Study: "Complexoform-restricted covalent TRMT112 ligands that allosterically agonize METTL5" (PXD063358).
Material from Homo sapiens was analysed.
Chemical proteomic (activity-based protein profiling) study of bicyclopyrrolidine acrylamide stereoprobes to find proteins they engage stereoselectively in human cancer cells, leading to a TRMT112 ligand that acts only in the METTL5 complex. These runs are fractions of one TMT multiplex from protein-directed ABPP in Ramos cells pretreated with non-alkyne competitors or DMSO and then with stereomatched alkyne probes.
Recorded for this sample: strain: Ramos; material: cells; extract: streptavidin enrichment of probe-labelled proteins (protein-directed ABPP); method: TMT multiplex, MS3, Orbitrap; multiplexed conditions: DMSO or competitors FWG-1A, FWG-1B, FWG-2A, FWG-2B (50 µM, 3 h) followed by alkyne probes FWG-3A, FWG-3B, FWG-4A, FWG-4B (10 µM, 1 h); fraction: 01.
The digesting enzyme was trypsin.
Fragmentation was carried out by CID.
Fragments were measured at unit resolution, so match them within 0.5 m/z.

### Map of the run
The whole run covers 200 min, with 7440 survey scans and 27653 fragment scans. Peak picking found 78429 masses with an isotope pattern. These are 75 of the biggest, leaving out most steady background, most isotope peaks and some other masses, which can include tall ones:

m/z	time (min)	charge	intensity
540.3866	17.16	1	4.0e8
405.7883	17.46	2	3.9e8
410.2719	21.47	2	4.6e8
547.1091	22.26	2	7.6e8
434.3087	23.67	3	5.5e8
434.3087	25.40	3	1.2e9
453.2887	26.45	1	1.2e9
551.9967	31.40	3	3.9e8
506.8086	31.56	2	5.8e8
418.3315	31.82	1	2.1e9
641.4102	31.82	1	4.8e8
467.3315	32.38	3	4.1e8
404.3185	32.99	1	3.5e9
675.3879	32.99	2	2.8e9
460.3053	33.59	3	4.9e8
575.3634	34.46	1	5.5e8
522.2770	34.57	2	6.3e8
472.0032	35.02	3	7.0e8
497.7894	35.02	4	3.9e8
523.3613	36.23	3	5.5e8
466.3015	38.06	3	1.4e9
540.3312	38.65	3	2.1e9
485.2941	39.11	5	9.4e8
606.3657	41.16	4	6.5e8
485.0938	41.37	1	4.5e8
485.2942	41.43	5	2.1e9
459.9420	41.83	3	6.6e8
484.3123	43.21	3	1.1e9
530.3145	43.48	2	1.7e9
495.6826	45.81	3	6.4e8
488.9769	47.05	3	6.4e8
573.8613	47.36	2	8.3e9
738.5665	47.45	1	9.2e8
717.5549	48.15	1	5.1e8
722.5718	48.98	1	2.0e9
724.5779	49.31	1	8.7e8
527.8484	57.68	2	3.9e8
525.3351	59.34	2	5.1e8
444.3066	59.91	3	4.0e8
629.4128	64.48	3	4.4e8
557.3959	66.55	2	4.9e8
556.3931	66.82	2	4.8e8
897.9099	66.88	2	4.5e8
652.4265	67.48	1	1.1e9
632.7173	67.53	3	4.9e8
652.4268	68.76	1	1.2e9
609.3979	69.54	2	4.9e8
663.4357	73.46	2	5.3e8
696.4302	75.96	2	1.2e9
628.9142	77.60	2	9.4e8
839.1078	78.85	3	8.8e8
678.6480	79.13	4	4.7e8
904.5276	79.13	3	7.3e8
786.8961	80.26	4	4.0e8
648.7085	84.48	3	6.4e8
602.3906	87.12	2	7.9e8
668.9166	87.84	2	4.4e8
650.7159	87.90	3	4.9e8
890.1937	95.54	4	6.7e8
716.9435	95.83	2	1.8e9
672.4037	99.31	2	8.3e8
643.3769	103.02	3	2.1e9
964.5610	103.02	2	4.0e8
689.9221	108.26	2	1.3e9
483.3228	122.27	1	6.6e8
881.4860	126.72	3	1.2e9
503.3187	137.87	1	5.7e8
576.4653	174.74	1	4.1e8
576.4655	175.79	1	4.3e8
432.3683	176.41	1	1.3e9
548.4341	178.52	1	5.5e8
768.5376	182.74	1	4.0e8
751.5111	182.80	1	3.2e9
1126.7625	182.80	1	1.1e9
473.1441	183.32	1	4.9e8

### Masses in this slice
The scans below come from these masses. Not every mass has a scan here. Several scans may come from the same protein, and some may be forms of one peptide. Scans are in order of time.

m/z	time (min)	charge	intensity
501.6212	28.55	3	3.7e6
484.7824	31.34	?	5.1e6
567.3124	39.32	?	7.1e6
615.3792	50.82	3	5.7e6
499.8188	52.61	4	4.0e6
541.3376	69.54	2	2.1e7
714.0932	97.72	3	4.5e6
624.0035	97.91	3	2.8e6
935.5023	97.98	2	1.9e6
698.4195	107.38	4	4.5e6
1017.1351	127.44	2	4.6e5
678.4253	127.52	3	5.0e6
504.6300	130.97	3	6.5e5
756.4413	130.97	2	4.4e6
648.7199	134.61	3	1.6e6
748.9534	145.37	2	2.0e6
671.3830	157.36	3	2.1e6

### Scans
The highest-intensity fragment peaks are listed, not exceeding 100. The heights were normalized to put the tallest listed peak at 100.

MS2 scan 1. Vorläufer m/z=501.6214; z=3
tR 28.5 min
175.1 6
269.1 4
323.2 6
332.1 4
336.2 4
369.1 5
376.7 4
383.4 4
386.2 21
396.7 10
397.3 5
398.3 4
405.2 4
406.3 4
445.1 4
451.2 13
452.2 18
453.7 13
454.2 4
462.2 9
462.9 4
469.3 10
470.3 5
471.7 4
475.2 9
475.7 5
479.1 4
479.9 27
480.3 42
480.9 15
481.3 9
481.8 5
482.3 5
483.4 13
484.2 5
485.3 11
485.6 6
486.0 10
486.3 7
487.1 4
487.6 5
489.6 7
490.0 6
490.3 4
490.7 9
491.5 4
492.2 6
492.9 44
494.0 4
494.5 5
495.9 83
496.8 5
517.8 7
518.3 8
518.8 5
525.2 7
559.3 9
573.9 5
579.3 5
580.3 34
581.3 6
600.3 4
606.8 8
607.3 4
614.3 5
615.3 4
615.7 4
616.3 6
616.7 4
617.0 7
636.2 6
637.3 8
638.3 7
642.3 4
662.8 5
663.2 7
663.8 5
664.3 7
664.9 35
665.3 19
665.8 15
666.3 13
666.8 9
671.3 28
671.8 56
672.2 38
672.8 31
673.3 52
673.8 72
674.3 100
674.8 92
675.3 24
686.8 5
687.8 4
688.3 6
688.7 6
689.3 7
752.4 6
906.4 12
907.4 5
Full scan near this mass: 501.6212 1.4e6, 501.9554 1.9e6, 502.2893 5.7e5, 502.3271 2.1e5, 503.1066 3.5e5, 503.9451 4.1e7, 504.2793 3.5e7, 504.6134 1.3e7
Possible sequences: no reliable match

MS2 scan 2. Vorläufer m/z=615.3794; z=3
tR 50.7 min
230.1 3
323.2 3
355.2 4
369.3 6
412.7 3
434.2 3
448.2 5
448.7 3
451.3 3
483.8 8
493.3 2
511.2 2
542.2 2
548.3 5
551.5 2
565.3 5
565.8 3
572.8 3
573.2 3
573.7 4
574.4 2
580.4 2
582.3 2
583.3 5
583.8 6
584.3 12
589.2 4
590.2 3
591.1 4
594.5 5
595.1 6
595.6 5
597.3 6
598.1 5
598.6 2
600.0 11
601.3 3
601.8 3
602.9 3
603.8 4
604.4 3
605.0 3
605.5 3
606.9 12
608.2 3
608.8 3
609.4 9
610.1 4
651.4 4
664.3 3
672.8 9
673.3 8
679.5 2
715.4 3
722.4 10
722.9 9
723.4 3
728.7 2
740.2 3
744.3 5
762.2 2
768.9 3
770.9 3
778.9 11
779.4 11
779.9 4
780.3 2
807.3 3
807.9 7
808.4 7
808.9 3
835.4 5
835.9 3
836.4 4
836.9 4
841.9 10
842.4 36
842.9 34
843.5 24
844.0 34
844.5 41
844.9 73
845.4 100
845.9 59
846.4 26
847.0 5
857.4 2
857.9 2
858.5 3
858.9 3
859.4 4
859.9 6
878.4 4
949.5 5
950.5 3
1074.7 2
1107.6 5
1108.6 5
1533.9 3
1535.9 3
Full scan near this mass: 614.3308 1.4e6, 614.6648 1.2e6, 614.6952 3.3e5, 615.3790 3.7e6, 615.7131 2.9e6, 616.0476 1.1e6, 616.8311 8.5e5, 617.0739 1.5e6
Possible sequences:
* [TMTpro]-K[TMTpro]SAAYSQVLLR | 90%
Fragment ions: b4^2+ 483.8 | b5^2+ 565.3 | b6-H2O^2+ 600.0 | b7^2+ 672.8 | y6 715.4 | b8^2+ 722.4 | b9^2+ 779.4 | y10 1107.6

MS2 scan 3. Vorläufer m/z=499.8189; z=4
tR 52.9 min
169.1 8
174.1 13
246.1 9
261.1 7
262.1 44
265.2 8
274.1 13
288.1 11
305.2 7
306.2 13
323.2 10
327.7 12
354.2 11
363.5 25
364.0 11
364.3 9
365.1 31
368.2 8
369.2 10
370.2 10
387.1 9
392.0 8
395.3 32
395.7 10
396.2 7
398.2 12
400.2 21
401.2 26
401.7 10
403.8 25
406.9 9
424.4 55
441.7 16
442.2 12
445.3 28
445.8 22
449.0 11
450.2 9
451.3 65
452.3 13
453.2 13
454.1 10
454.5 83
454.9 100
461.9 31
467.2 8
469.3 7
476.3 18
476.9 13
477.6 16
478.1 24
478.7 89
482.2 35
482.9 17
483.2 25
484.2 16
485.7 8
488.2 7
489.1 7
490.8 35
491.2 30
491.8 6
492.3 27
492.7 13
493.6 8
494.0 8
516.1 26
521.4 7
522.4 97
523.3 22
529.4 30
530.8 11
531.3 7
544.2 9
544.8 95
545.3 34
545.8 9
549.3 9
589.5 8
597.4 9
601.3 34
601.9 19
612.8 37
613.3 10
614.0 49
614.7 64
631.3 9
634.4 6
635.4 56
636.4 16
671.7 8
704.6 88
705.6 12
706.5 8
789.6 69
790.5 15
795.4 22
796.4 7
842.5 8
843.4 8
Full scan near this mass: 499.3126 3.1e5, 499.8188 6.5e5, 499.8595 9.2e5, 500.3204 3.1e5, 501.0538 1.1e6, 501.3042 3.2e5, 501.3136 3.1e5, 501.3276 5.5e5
Possible sequences:
* [TMTpro]-K[TMTpro]LTHLC[Carbamidomethyl]LAK[TMTpro] | 98%
Fragment ions: y4^2+ 398.2 | y1 451.3 | y1 13C 452.3 | y5^2+ or b6^3+ 454.9 | y2 522.4 | b4^2+ 544.8 | b5^2+ 601.3 | y3 635.4 | y3 13C 636.4 | y4 795.4 | y4 13C 796.4

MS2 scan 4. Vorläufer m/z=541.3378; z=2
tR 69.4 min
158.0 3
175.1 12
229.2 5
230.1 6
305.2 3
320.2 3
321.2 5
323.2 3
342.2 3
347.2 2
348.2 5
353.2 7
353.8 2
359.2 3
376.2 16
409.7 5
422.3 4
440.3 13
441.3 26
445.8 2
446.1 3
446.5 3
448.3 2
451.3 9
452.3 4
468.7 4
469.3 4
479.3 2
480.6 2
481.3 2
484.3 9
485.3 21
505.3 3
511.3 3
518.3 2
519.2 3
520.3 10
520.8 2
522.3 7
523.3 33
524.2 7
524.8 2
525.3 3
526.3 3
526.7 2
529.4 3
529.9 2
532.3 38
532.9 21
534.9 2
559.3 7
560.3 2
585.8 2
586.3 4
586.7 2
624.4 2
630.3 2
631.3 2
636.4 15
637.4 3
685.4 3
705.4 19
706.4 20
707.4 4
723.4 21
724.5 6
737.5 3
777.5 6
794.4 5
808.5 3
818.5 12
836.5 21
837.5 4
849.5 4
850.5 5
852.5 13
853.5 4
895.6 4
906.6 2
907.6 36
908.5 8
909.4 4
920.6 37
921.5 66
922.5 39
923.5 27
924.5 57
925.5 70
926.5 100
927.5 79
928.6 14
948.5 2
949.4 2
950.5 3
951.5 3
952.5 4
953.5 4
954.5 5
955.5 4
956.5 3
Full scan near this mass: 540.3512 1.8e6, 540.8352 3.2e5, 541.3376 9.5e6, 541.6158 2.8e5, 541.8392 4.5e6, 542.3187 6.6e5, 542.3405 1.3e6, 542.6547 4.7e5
Possible sequences:
* [TMTpro]-AFLSLAR | 98%
Fragment ions: y1 175.1 | y2-NH3 229.2 | a1 348.2 | y3 359.2 | b1 376.2 | b2-H2O 505.3 | b2 523.3 | b2 13C 524.2 | precursor-H2O^2+ 532.3 | y5 559.3 | y5 13C 560.3 | b3 636.4 | b3 13C 637.4 | b4-H2O 705.4 | y6 706.4 | y6 13C 707.4 | b4 723.4 | b4 13C 724.5 | b5-H2O 818.5 | b5 836.5 | b5 13C 837.5 | b6 907.6 | b6 13C 908.5

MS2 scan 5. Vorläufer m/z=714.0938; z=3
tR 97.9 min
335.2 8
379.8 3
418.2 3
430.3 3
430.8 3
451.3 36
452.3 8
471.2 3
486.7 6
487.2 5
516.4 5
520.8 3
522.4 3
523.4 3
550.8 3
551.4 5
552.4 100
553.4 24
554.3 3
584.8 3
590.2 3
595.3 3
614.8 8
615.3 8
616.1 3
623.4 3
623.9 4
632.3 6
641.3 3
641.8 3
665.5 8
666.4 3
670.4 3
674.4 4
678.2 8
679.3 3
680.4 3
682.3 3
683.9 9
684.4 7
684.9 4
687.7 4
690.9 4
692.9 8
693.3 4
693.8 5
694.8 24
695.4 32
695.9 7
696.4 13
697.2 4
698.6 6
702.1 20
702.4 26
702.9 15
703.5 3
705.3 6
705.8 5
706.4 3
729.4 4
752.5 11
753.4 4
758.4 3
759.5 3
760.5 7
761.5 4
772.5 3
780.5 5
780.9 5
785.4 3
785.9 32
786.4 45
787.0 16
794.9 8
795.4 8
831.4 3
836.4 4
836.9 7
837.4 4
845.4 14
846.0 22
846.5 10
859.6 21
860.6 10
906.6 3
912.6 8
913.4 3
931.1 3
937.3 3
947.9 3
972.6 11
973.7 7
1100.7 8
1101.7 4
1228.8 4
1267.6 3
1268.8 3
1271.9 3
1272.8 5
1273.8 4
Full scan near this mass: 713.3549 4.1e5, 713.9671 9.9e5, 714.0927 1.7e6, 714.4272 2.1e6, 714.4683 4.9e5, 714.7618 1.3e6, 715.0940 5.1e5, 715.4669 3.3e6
Possible sequences:
* [TMTpro]-LQTLVLQQC[Carbamidomethyl]SITK[TMTpro] | 99%
Fragment ions: b1 418.2 | y1 451.3 | y1 13C 452.3 | y6^2+ 520.8 | y2 552.4 | y2 13C 553.4 | y7^2+ 584.8 | b8^2+ 615.3 | y8^2+ 641.3 | y3 665.5 | y3 13C 666.4 | y9^2+ 690.9 | b9^2+ 695.4 | y4 752.5 | y4 13C 753.4 | b4 760.5 | b4 13C 761.5 | b11-H2O^2+ 786.4 | b12^2+ 846.0 | b5 859.6 | b5 13C 860.6 | y5 912.6 | y5 13C 913.4 | b6 972.6 | b6 13C 973.7 | b7 1100.7 | b7 13C 1101.7 | b8 1228.8

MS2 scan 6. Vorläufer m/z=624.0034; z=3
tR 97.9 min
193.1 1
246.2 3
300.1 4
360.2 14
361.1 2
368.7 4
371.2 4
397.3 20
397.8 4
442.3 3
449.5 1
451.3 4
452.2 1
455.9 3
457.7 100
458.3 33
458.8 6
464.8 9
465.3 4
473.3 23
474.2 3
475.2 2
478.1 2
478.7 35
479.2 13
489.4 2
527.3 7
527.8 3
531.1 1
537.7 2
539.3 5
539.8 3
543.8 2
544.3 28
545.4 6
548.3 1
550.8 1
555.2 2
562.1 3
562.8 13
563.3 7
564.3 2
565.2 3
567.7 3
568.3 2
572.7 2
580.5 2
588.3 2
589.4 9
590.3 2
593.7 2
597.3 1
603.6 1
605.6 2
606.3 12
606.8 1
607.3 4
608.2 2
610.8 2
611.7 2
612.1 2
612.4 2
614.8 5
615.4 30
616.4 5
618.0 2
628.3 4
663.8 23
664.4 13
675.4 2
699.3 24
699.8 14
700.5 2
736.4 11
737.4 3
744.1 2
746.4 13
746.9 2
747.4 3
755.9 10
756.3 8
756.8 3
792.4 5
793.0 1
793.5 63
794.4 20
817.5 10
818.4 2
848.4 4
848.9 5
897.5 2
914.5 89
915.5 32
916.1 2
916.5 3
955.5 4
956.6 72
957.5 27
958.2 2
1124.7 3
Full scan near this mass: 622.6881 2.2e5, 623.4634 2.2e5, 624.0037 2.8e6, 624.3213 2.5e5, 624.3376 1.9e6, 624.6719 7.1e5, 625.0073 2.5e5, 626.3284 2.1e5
Possible sequences:
* [TMTpro]-GIGGFGYPAMAAINAR | 99%
Fragment ions: y2 246.2 | y3 360.2 | y3 13C 361.1 | b6^2+ 397.3 | y9^2+ 457.7 | y4 473.3 | y4 13C 474.2 | b7^2+ 478.7 | y10^2+ 539.3 | y5 544.3 | y5 13C 545.4 | b9^2+ 562.8 | y11^2+ 567.7 | b4 589.4 | b4 13C 590.3 | y6 615.4 | y6 13C 616.4 | b10^2+ 628.3 | b11^2+ 663.8 | b12^2+ 699.3 | b5 736.4 | b5 13C 737.4 | y7 746.4 | b13^2+ 755.9 | b6 793.5 | b6 13C 794.4 | y8 817.5 | y8 13C 818.4 | b15^2+ 848.4 | y9 914.5 | y9 13C 915.5 | b7 956.6 | b7 13C 957.5 | b9 1124.7

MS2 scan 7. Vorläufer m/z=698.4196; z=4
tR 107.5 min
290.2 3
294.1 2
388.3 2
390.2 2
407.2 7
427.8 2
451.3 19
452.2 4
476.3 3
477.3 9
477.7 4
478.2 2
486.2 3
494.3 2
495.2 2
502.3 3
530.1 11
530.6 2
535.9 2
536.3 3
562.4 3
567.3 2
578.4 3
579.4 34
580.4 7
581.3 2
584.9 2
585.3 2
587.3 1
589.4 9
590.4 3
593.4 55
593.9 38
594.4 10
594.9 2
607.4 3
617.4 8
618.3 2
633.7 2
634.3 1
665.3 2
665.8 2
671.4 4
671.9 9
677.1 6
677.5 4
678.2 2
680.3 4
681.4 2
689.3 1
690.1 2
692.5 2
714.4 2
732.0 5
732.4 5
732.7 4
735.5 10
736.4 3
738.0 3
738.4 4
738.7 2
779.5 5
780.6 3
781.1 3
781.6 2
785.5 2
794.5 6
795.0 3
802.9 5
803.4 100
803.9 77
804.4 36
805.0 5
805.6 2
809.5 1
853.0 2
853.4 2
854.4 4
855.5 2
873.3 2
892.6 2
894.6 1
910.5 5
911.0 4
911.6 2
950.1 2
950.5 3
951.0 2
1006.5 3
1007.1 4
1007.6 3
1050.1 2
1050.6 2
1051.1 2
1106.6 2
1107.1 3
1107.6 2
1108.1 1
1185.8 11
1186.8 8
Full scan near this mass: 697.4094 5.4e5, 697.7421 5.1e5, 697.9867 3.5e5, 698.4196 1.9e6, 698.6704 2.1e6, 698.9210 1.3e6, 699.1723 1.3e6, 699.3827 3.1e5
Possible sequences:
* [TMTpro]-YVFASVDSK[TMTpro]PPVISLQK[TMTpro] | 99%
Fragment ions: y1 451.3 | y1 13C 452.2 | y2 579.4 | y2 13C 580.4 | y8^2+ 593.4 | b3 714.4 | y4 779.5 | y4 13C 780.6 | b4 785.5 | b9^2+ 803.4 | b5-H2O 854.4 | b5-H2O 13C 855.5 | y5 892.6 | b12^2+ 950.1 | y8 1185.8 | y8 13C 1186.8

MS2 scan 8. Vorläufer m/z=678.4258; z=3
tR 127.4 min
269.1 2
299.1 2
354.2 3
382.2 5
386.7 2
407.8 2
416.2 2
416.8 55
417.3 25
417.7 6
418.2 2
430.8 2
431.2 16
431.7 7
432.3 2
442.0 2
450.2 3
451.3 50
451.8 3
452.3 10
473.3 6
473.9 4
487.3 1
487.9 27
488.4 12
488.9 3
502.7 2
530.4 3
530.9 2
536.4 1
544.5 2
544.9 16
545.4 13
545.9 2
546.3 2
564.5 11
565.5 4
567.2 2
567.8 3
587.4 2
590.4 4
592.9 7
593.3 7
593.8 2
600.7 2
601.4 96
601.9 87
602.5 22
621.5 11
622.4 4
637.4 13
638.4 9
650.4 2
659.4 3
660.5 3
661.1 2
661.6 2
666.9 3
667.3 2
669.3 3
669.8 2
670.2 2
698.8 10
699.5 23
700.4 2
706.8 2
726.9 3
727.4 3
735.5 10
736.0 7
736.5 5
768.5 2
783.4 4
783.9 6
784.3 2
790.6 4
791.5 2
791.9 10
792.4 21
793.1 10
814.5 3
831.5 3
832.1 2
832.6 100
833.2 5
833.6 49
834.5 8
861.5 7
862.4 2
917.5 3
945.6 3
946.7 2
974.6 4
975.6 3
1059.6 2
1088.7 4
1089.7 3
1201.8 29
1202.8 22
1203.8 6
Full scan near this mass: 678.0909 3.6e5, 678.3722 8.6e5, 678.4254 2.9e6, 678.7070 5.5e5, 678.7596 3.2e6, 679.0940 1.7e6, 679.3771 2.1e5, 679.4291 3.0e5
Possible sequences:
* [TMTpro]-TLASLALNLPGGGLK[TMTpro] | 99%
Fragment ions: y6^2+ 416.8 | y1 451.3 | y7^2+ 473.3 | b7^2+ 487.9 | y8^2+ 530.4 | b8^2+ 544.9 | y2 564.5 | y2 13C 565.5 | b3 590.4 | b9^2+ 601.4 | y3 621.5 | y5 735.5 | b5 790.6 | b5 13C 791.5 | b14^2+ 792.4 | y6 832.6 | b6 861.5 | b6 13C 862.4 | y7 945.6 | y7 13C 946.7 | b7 974.6 | b7 13C 975.6 | b8 1088.7 | b8 13C 1089.7 | b9 1201.8 | b9 13C 1202.8

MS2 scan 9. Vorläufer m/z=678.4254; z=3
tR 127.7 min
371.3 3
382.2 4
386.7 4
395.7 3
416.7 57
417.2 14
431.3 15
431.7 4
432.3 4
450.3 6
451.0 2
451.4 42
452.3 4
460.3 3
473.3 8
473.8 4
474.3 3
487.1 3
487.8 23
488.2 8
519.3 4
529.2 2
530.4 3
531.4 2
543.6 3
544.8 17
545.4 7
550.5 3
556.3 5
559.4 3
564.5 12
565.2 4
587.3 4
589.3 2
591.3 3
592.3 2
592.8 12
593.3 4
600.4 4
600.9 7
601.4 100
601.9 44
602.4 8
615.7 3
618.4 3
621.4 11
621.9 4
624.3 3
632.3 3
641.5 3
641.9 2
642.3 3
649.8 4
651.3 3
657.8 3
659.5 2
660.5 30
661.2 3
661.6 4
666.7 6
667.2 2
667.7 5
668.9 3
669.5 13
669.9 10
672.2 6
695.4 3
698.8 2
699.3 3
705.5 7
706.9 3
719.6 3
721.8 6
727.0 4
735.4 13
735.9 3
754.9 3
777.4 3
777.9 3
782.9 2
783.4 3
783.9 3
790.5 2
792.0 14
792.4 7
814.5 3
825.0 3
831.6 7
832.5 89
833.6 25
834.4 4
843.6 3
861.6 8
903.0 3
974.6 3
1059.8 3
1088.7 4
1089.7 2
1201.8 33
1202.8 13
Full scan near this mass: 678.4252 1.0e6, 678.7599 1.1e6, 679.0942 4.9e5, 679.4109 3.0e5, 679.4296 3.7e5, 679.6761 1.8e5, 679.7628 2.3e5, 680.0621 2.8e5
Same precursor as scan 8 and at about the same time. Shared peaks include that scan's b14^2+, y1, y2, y3, y6, y6^2+, y7^2+ and y8^2+.
Possible sequences:
* [TMTpro]-TLASLALNLPGGGLK[TMTpro] | 99%
Fragment ions: y6^2+ 416.7 | b6^2+ 431.3 | y1 451.4 | y1 13C 452.3 | y7^2+ 473.3 | b7^2+ 487.8 | b2 519.3 | y8^2+ 530.4 | b8^2+ 544.8 | y2 564.5 | b9^2+ 601.4 | y3 621.4 | b4-H2O 659.5 | y4-H2O 660.5 | b11-H2O^2+ 669.5 | y5 or b13^2+ 735.4 | b5 790.5 | b14^2+ 792.0 | y6 832.5 | b6 861.6 | b7 974.6 | y8 1059.8 | b8 1088.7 | b8 13C 1089.7 | b9 1201.8 | b9 13C 1202.8

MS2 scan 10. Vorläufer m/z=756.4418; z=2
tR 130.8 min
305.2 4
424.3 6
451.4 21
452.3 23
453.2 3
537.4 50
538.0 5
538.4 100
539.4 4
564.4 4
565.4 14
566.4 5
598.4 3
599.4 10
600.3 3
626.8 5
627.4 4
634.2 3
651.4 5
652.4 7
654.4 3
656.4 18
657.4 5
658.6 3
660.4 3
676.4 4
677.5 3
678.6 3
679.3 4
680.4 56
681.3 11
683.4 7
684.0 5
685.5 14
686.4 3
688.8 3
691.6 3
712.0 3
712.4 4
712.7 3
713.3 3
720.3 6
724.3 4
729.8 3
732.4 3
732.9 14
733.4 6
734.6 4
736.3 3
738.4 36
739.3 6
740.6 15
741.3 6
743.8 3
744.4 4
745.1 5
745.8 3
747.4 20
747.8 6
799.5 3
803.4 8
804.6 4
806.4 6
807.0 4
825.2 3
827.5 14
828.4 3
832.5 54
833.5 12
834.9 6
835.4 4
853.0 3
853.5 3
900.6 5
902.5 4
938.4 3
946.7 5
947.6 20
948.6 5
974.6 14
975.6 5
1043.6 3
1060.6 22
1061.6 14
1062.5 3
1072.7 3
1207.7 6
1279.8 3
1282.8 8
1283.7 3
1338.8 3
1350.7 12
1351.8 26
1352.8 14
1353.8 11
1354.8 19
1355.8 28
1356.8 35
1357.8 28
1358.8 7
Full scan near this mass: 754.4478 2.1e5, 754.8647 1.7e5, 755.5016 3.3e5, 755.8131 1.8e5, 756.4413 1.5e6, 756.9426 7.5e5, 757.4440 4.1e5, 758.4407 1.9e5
Possible sequences:
* [TMTpro]-FLDFFSK[TMTpro] | 99%
Fragment ions: a1 424.3 | y1 451.4 | b1 452.3 | b1 13C 453.2 | a2 537.4 | y2 538.4 | y2 13C 539.4 | b2 565.4 | b2 13C 566.4 | a3 652.4 | b3 680.4 | b3 13C 681.3 | y3 685.5 | y3 13C 686.4 | precursor-H2O^2+ 747.4 | a4 799.5 | b4 827.5 | b4 13C 828.4 | y4 832.5 | y4 13C 833.5 | y5 947.6 | y5 13C 948.6 | b5 974.6 | b5 13C 975.6 | y6 1060.6

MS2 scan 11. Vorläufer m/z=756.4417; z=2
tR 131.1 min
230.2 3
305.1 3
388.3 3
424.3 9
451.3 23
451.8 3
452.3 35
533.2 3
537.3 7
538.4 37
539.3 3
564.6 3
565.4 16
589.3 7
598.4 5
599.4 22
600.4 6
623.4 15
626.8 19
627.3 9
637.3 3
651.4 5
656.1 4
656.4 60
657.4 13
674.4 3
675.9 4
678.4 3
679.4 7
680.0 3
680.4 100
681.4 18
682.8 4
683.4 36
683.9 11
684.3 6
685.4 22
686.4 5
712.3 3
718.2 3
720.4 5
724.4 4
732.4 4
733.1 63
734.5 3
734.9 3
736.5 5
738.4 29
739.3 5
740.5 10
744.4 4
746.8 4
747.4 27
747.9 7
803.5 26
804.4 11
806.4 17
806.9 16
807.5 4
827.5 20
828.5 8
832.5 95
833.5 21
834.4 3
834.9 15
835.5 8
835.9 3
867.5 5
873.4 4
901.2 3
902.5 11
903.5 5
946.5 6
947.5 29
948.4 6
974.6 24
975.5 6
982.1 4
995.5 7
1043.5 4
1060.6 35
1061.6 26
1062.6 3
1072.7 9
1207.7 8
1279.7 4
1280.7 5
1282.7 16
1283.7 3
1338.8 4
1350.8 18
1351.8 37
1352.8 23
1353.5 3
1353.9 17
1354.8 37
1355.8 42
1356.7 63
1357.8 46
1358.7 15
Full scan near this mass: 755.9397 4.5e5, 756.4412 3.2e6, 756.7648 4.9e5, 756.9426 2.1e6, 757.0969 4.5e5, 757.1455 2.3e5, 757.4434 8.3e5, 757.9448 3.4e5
The same precursor as scan 10 and at about the same time. The peaks in common include scan 10's b4, b5, y1, y2, y3, y4, y5 and y6.
Possible sequences:
* [TMTpro]-FLDFFSK[TMTpro] | 99%
Fragment ions: a1 424.3 | y1 451.3 | b1 452.3 | a2 537.3 | y2 538.4 | y2 13C 539.3 | b2 565.4 | b3 680.4 | b3 13C 681.4 | y3 685.4 | y3 13C 686.4 | precursor-H2O^2+ 747.4 | b4 827.5 | b4 13C 828.5 | y4 832.5 | y4 13C 833.5 | a5 946.5 | y5 947.5 | y5 13C 948.4 | b5 974.6 | b5 13C 975.5 | y6 1060.6 | b6 1061.6 | b6 13C 1062.6

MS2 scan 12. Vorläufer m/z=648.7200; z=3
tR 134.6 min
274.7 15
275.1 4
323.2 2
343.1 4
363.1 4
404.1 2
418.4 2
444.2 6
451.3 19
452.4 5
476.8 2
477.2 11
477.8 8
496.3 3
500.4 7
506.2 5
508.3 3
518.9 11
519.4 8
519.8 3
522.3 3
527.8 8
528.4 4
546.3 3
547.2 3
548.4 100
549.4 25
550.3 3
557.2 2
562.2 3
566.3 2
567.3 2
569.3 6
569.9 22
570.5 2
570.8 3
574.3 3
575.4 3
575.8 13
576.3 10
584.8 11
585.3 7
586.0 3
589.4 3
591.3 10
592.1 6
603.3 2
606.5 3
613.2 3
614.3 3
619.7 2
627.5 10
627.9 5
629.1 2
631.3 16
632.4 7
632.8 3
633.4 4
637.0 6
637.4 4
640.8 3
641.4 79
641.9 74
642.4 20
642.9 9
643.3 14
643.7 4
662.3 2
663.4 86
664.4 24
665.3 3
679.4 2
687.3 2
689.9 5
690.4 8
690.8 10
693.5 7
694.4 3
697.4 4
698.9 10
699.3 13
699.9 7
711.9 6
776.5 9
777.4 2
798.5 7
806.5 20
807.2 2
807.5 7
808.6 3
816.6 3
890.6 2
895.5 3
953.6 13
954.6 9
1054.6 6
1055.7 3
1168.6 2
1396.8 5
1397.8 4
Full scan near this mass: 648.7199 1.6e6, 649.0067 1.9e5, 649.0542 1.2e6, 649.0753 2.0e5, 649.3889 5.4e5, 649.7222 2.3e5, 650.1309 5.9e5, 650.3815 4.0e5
Possible sequences:
* [TMTpro]-LQFIFTNIDPK[TMTpro] | 99%
Fragment ions: y2^2+ 274.7 | b1 418.4 | y1 451.3 | y1 13C 452.4 | b5^2+ 477.2 | y6^2+ 496.3 | b6-H2O^2+ 518.9 | b6^2+ 527.8 | b2 546.3 | y2 548.4 | y2 13C 549.4 | y7^2+ 569.9 | b7-H2O^2+ 575.8 | b7^2+ 584.8 | b8^2+ 641.4 | y3 663.4 | y3 13C 664.4 | b3 693.5 | b3 13C 694.4 | b9^2+ 698.9 | y4 776.5 | y4 13C 777.4 | b4 806.5 | y5 890.6 | b5 953.6 | b5 13C 954.6 | b6 1054.6 | b6 13C 1055.7 | b7 1168.6 | b9 1396.8 | b9 13C 1397.8

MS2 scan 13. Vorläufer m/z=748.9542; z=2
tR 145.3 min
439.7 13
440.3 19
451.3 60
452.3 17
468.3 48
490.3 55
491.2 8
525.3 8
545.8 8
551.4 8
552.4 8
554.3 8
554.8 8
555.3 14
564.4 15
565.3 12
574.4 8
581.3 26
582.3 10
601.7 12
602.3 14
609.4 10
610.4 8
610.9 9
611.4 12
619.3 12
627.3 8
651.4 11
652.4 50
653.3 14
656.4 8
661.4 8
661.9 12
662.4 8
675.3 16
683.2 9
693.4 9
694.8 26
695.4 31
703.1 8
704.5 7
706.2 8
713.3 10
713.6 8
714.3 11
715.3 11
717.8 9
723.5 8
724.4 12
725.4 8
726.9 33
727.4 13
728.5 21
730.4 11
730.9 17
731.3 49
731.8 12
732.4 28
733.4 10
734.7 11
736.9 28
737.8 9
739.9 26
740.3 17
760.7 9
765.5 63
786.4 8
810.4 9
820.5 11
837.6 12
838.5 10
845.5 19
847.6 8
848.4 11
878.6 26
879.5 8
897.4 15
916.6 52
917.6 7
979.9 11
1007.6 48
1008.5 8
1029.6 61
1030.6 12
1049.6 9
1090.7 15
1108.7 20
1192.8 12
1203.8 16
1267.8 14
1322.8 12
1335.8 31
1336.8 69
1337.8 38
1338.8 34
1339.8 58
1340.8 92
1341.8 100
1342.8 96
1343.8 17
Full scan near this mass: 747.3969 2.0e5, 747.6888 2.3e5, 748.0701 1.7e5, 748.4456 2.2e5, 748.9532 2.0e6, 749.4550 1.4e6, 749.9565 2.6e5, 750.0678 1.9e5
Possible sequences:
* [TMTpro]-YLALLETLTR | 99%
Fragment ions: a1 440.3 | b1 468.3 | y4 490.3 | y4 13C 491.2 | b2 581.3 | b2 13C 582.3 | y5-NH3 602.3 | y5 619.3 | b3 652.4 | b3 13C 653.3 | y6 732.4 | y6 13C 733.4 | precursor-H2O^2+ 739.9 | b4 765.5 | y7 845.5 | b5 878.6 | b5 13C 879.5 | y8 916.6 | y8 13C 917.6 | b6 1007.6 | b6 13C 1008.5 | y9 1029.6 | y9 13C 1030.6 | b7-H2O 1090.7 | b7 1108.7 | b8-H2O 1203.8 | b9 1322.8

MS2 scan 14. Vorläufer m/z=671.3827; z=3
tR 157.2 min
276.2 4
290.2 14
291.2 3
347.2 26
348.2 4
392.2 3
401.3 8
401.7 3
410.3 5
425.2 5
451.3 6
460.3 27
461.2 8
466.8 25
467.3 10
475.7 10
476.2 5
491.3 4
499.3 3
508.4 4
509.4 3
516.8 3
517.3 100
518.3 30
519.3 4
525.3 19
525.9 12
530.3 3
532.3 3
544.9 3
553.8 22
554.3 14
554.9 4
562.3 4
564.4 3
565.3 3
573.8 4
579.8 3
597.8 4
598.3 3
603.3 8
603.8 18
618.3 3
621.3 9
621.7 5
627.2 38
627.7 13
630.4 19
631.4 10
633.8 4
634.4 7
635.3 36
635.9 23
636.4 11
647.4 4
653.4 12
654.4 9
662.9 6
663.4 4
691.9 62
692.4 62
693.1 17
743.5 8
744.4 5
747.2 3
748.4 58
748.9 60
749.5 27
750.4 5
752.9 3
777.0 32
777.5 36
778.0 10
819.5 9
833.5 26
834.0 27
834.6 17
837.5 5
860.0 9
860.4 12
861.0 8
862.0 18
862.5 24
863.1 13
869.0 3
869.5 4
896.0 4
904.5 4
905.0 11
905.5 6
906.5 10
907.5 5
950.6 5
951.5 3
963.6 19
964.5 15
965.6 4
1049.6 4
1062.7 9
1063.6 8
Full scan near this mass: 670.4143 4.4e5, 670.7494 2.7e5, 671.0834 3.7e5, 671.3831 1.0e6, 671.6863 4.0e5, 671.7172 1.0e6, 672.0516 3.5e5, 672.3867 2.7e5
Possible sequences:
* [TMTpro]-SVATSSIVGYILGLGDR | 99%
Fragment ions: y2 290.2 | y3 347.2 | b1 392.2 | y4 460.3 | y4 13C 461.2 | b2 491.3 | y5-H2O 499.3 | y5 517.3 | y5 13C 518.3 | b8^2+ 525.3 | b9^2+ 553.8 | b3 562.3 | y6 630.4 | y6 13C 631.4 | b10^2+ 635.3 | b4 663.4 | b11^2+ 691.9 | y7 743.5 | y7 13C 744.4 | b12^2+ 748.9 | b13^2+ 777.0 | b6-H2O 819.5 | b14^2+ 834.0 | b6 837.5 | b15^2+ 862.0 | y8 906.5 | y8 13C 907.5 | b7 950.6 | b7 13C 951.5 | y9 963.6 | y9 13C 964.5 | b8 1049.6 | y10 1062.7 | y10 13C 1063.6

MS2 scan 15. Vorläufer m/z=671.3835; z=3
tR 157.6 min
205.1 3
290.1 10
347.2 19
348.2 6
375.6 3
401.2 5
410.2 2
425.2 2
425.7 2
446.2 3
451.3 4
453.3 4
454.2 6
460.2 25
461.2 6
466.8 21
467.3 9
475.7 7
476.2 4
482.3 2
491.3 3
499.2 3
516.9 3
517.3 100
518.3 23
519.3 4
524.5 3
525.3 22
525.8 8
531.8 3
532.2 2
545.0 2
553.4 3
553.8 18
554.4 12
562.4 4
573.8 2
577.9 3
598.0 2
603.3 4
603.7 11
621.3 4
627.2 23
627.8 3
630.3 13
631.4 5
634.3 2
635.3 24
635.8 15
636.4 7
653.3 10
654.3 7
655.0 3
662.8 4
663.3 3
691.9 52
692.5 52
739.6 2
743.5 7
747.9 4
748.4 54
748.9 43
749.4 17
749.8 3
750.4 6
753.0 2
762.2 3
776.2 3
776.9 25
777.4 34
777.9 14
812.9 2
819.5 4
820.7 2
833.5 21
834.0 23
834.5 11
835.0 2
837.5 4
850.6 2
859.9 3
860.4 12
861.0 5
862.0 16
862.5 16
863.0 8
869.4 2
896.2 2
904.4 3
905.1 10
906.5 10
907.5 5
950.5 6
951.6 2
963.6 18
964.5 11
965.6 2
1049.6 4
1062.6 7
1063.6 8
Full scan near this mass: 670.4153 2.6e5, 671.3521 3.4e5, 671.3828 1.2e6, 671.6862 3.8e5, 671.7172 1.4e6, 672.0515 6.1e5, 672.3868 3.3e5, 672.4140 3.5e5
The same precursor as scan 14 and at about the same time. Shared peaks include scan 14's y3, y4, y5, y6, y7, y8, y9 and y10.
Possible sequences:
* [TMTpro]-SVATSSIVGYILGLGDR | 99%
Fragment ions: y2 290.1 | y3 347.2 | y4 460.2 | y4 13C 461.2 | y9^2+ 482.3 | b2 491.3 | y5-H2O 499.2 | y5 517.3 | y5 13C 518.3 | b8^2+ 525.3 | y10^2+ 531.8 | b9^2+ 553.8 | b3 562.4 | y6 630.3 | y6 13C 631.4 | b10^2+ 635.3 | b11^2+ 691.9 | y7 743.5 | b12^2+ 748.4 | b13^2+ 777.4 | b6-H2O 819.5 | b6-H2O 13C 820.7 | b14^2+ 833.5 | b6 837.5 | b15^2+ 862.0 | y8 906.5 | y8 13C 907.5 | b7 950.5 | b7 13C 951.6 | y9 963.6 | y9 13C 964.5 | b8 1049.6 | y10 1062.6

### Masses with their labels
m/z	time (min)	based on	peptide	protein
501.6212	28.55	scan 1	not assigned	-
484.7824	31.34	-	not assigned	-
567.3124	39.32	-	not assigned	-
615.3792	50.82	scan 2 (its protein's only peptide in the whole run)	[TMTpro]-K[TMTpro]SAAYSQVLLR	HAUS4 (rests on one peptide)
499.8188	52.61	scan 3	[TMTpro]-K[TMTpro]LTHLC[Carbamidomethyl]LAK[TMTpro]	NLRP7
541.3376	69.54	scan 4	[TMTpro]-AFLSLAR	ATM
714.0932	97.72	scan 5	[TMTpro]-LQTLVLQQC[Carbamidomethyl]SITK[TMTpro]	NLRP7
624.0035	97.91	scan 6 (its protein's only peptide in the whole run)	[TMTpro]-GIGGFGYPAMAAINAR	PDIA6 (rests on one peptide)
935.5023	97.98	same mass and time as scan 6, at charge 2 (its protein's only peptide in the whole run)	[TMTpro]-GIGGFGYPAMAAINAR	PDIA6 (rests on one peptide)
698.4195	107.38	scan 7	[TMTpro]-YVFASVDSK[TMTpro]PPVISLQK[TMTpro]	ARHGEF18
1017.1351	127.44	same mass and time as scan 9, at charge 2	[TMTpro]-TLASLALNLPGGGLK[TMTpro]	ARHGEF18
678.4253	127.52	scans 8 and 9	[TMTpro]-TLASLALNLPGGGLK[TMTpro]	ARHGEF18
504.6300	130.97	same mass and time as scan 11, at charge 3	[TMTpro]-FLDFFSK[TMTpro]	ATM
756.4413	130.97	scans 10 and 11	[TMTpro]-FLDFFSK[TMTpro]	ATM
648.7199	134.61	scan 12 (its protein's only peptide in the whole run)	[TMTpro]-LQFIFTNIDPK[TMTpro]	SPC25 (rests on one peptide)
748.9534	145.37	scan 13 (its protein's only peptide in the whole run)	[TMTpro]-YLALLETLTR	SLC12A9 (rests on one peptide)
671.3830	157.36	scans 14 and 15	[TMTpro]-SVATSSIVGYILGLGDR	ATM

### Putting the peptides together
- Scans 3 and 5: 2 peptides of NACHT, LRR and PYD domains-containing protein 7 (NLRP7, Q8WX94). These scans cover residues 847-855 and 877-889 of its 980 residues.
- Scans 4, 10, 11, 14 and 15: 3 peptides of Serine-protein kinase ATM (ATM, Q13315). These scans cover residues 209-215, 2386-2392 and 2855-2871 of its 3056 residues.
- Scans 7, 8 and 9: 2 peptides of Rho guanine nucleotide exchange factor 18 (ARHGEF18, Q6ZSZ5). These scans cover residues 109-123 and 722-738 of its 1361 residues.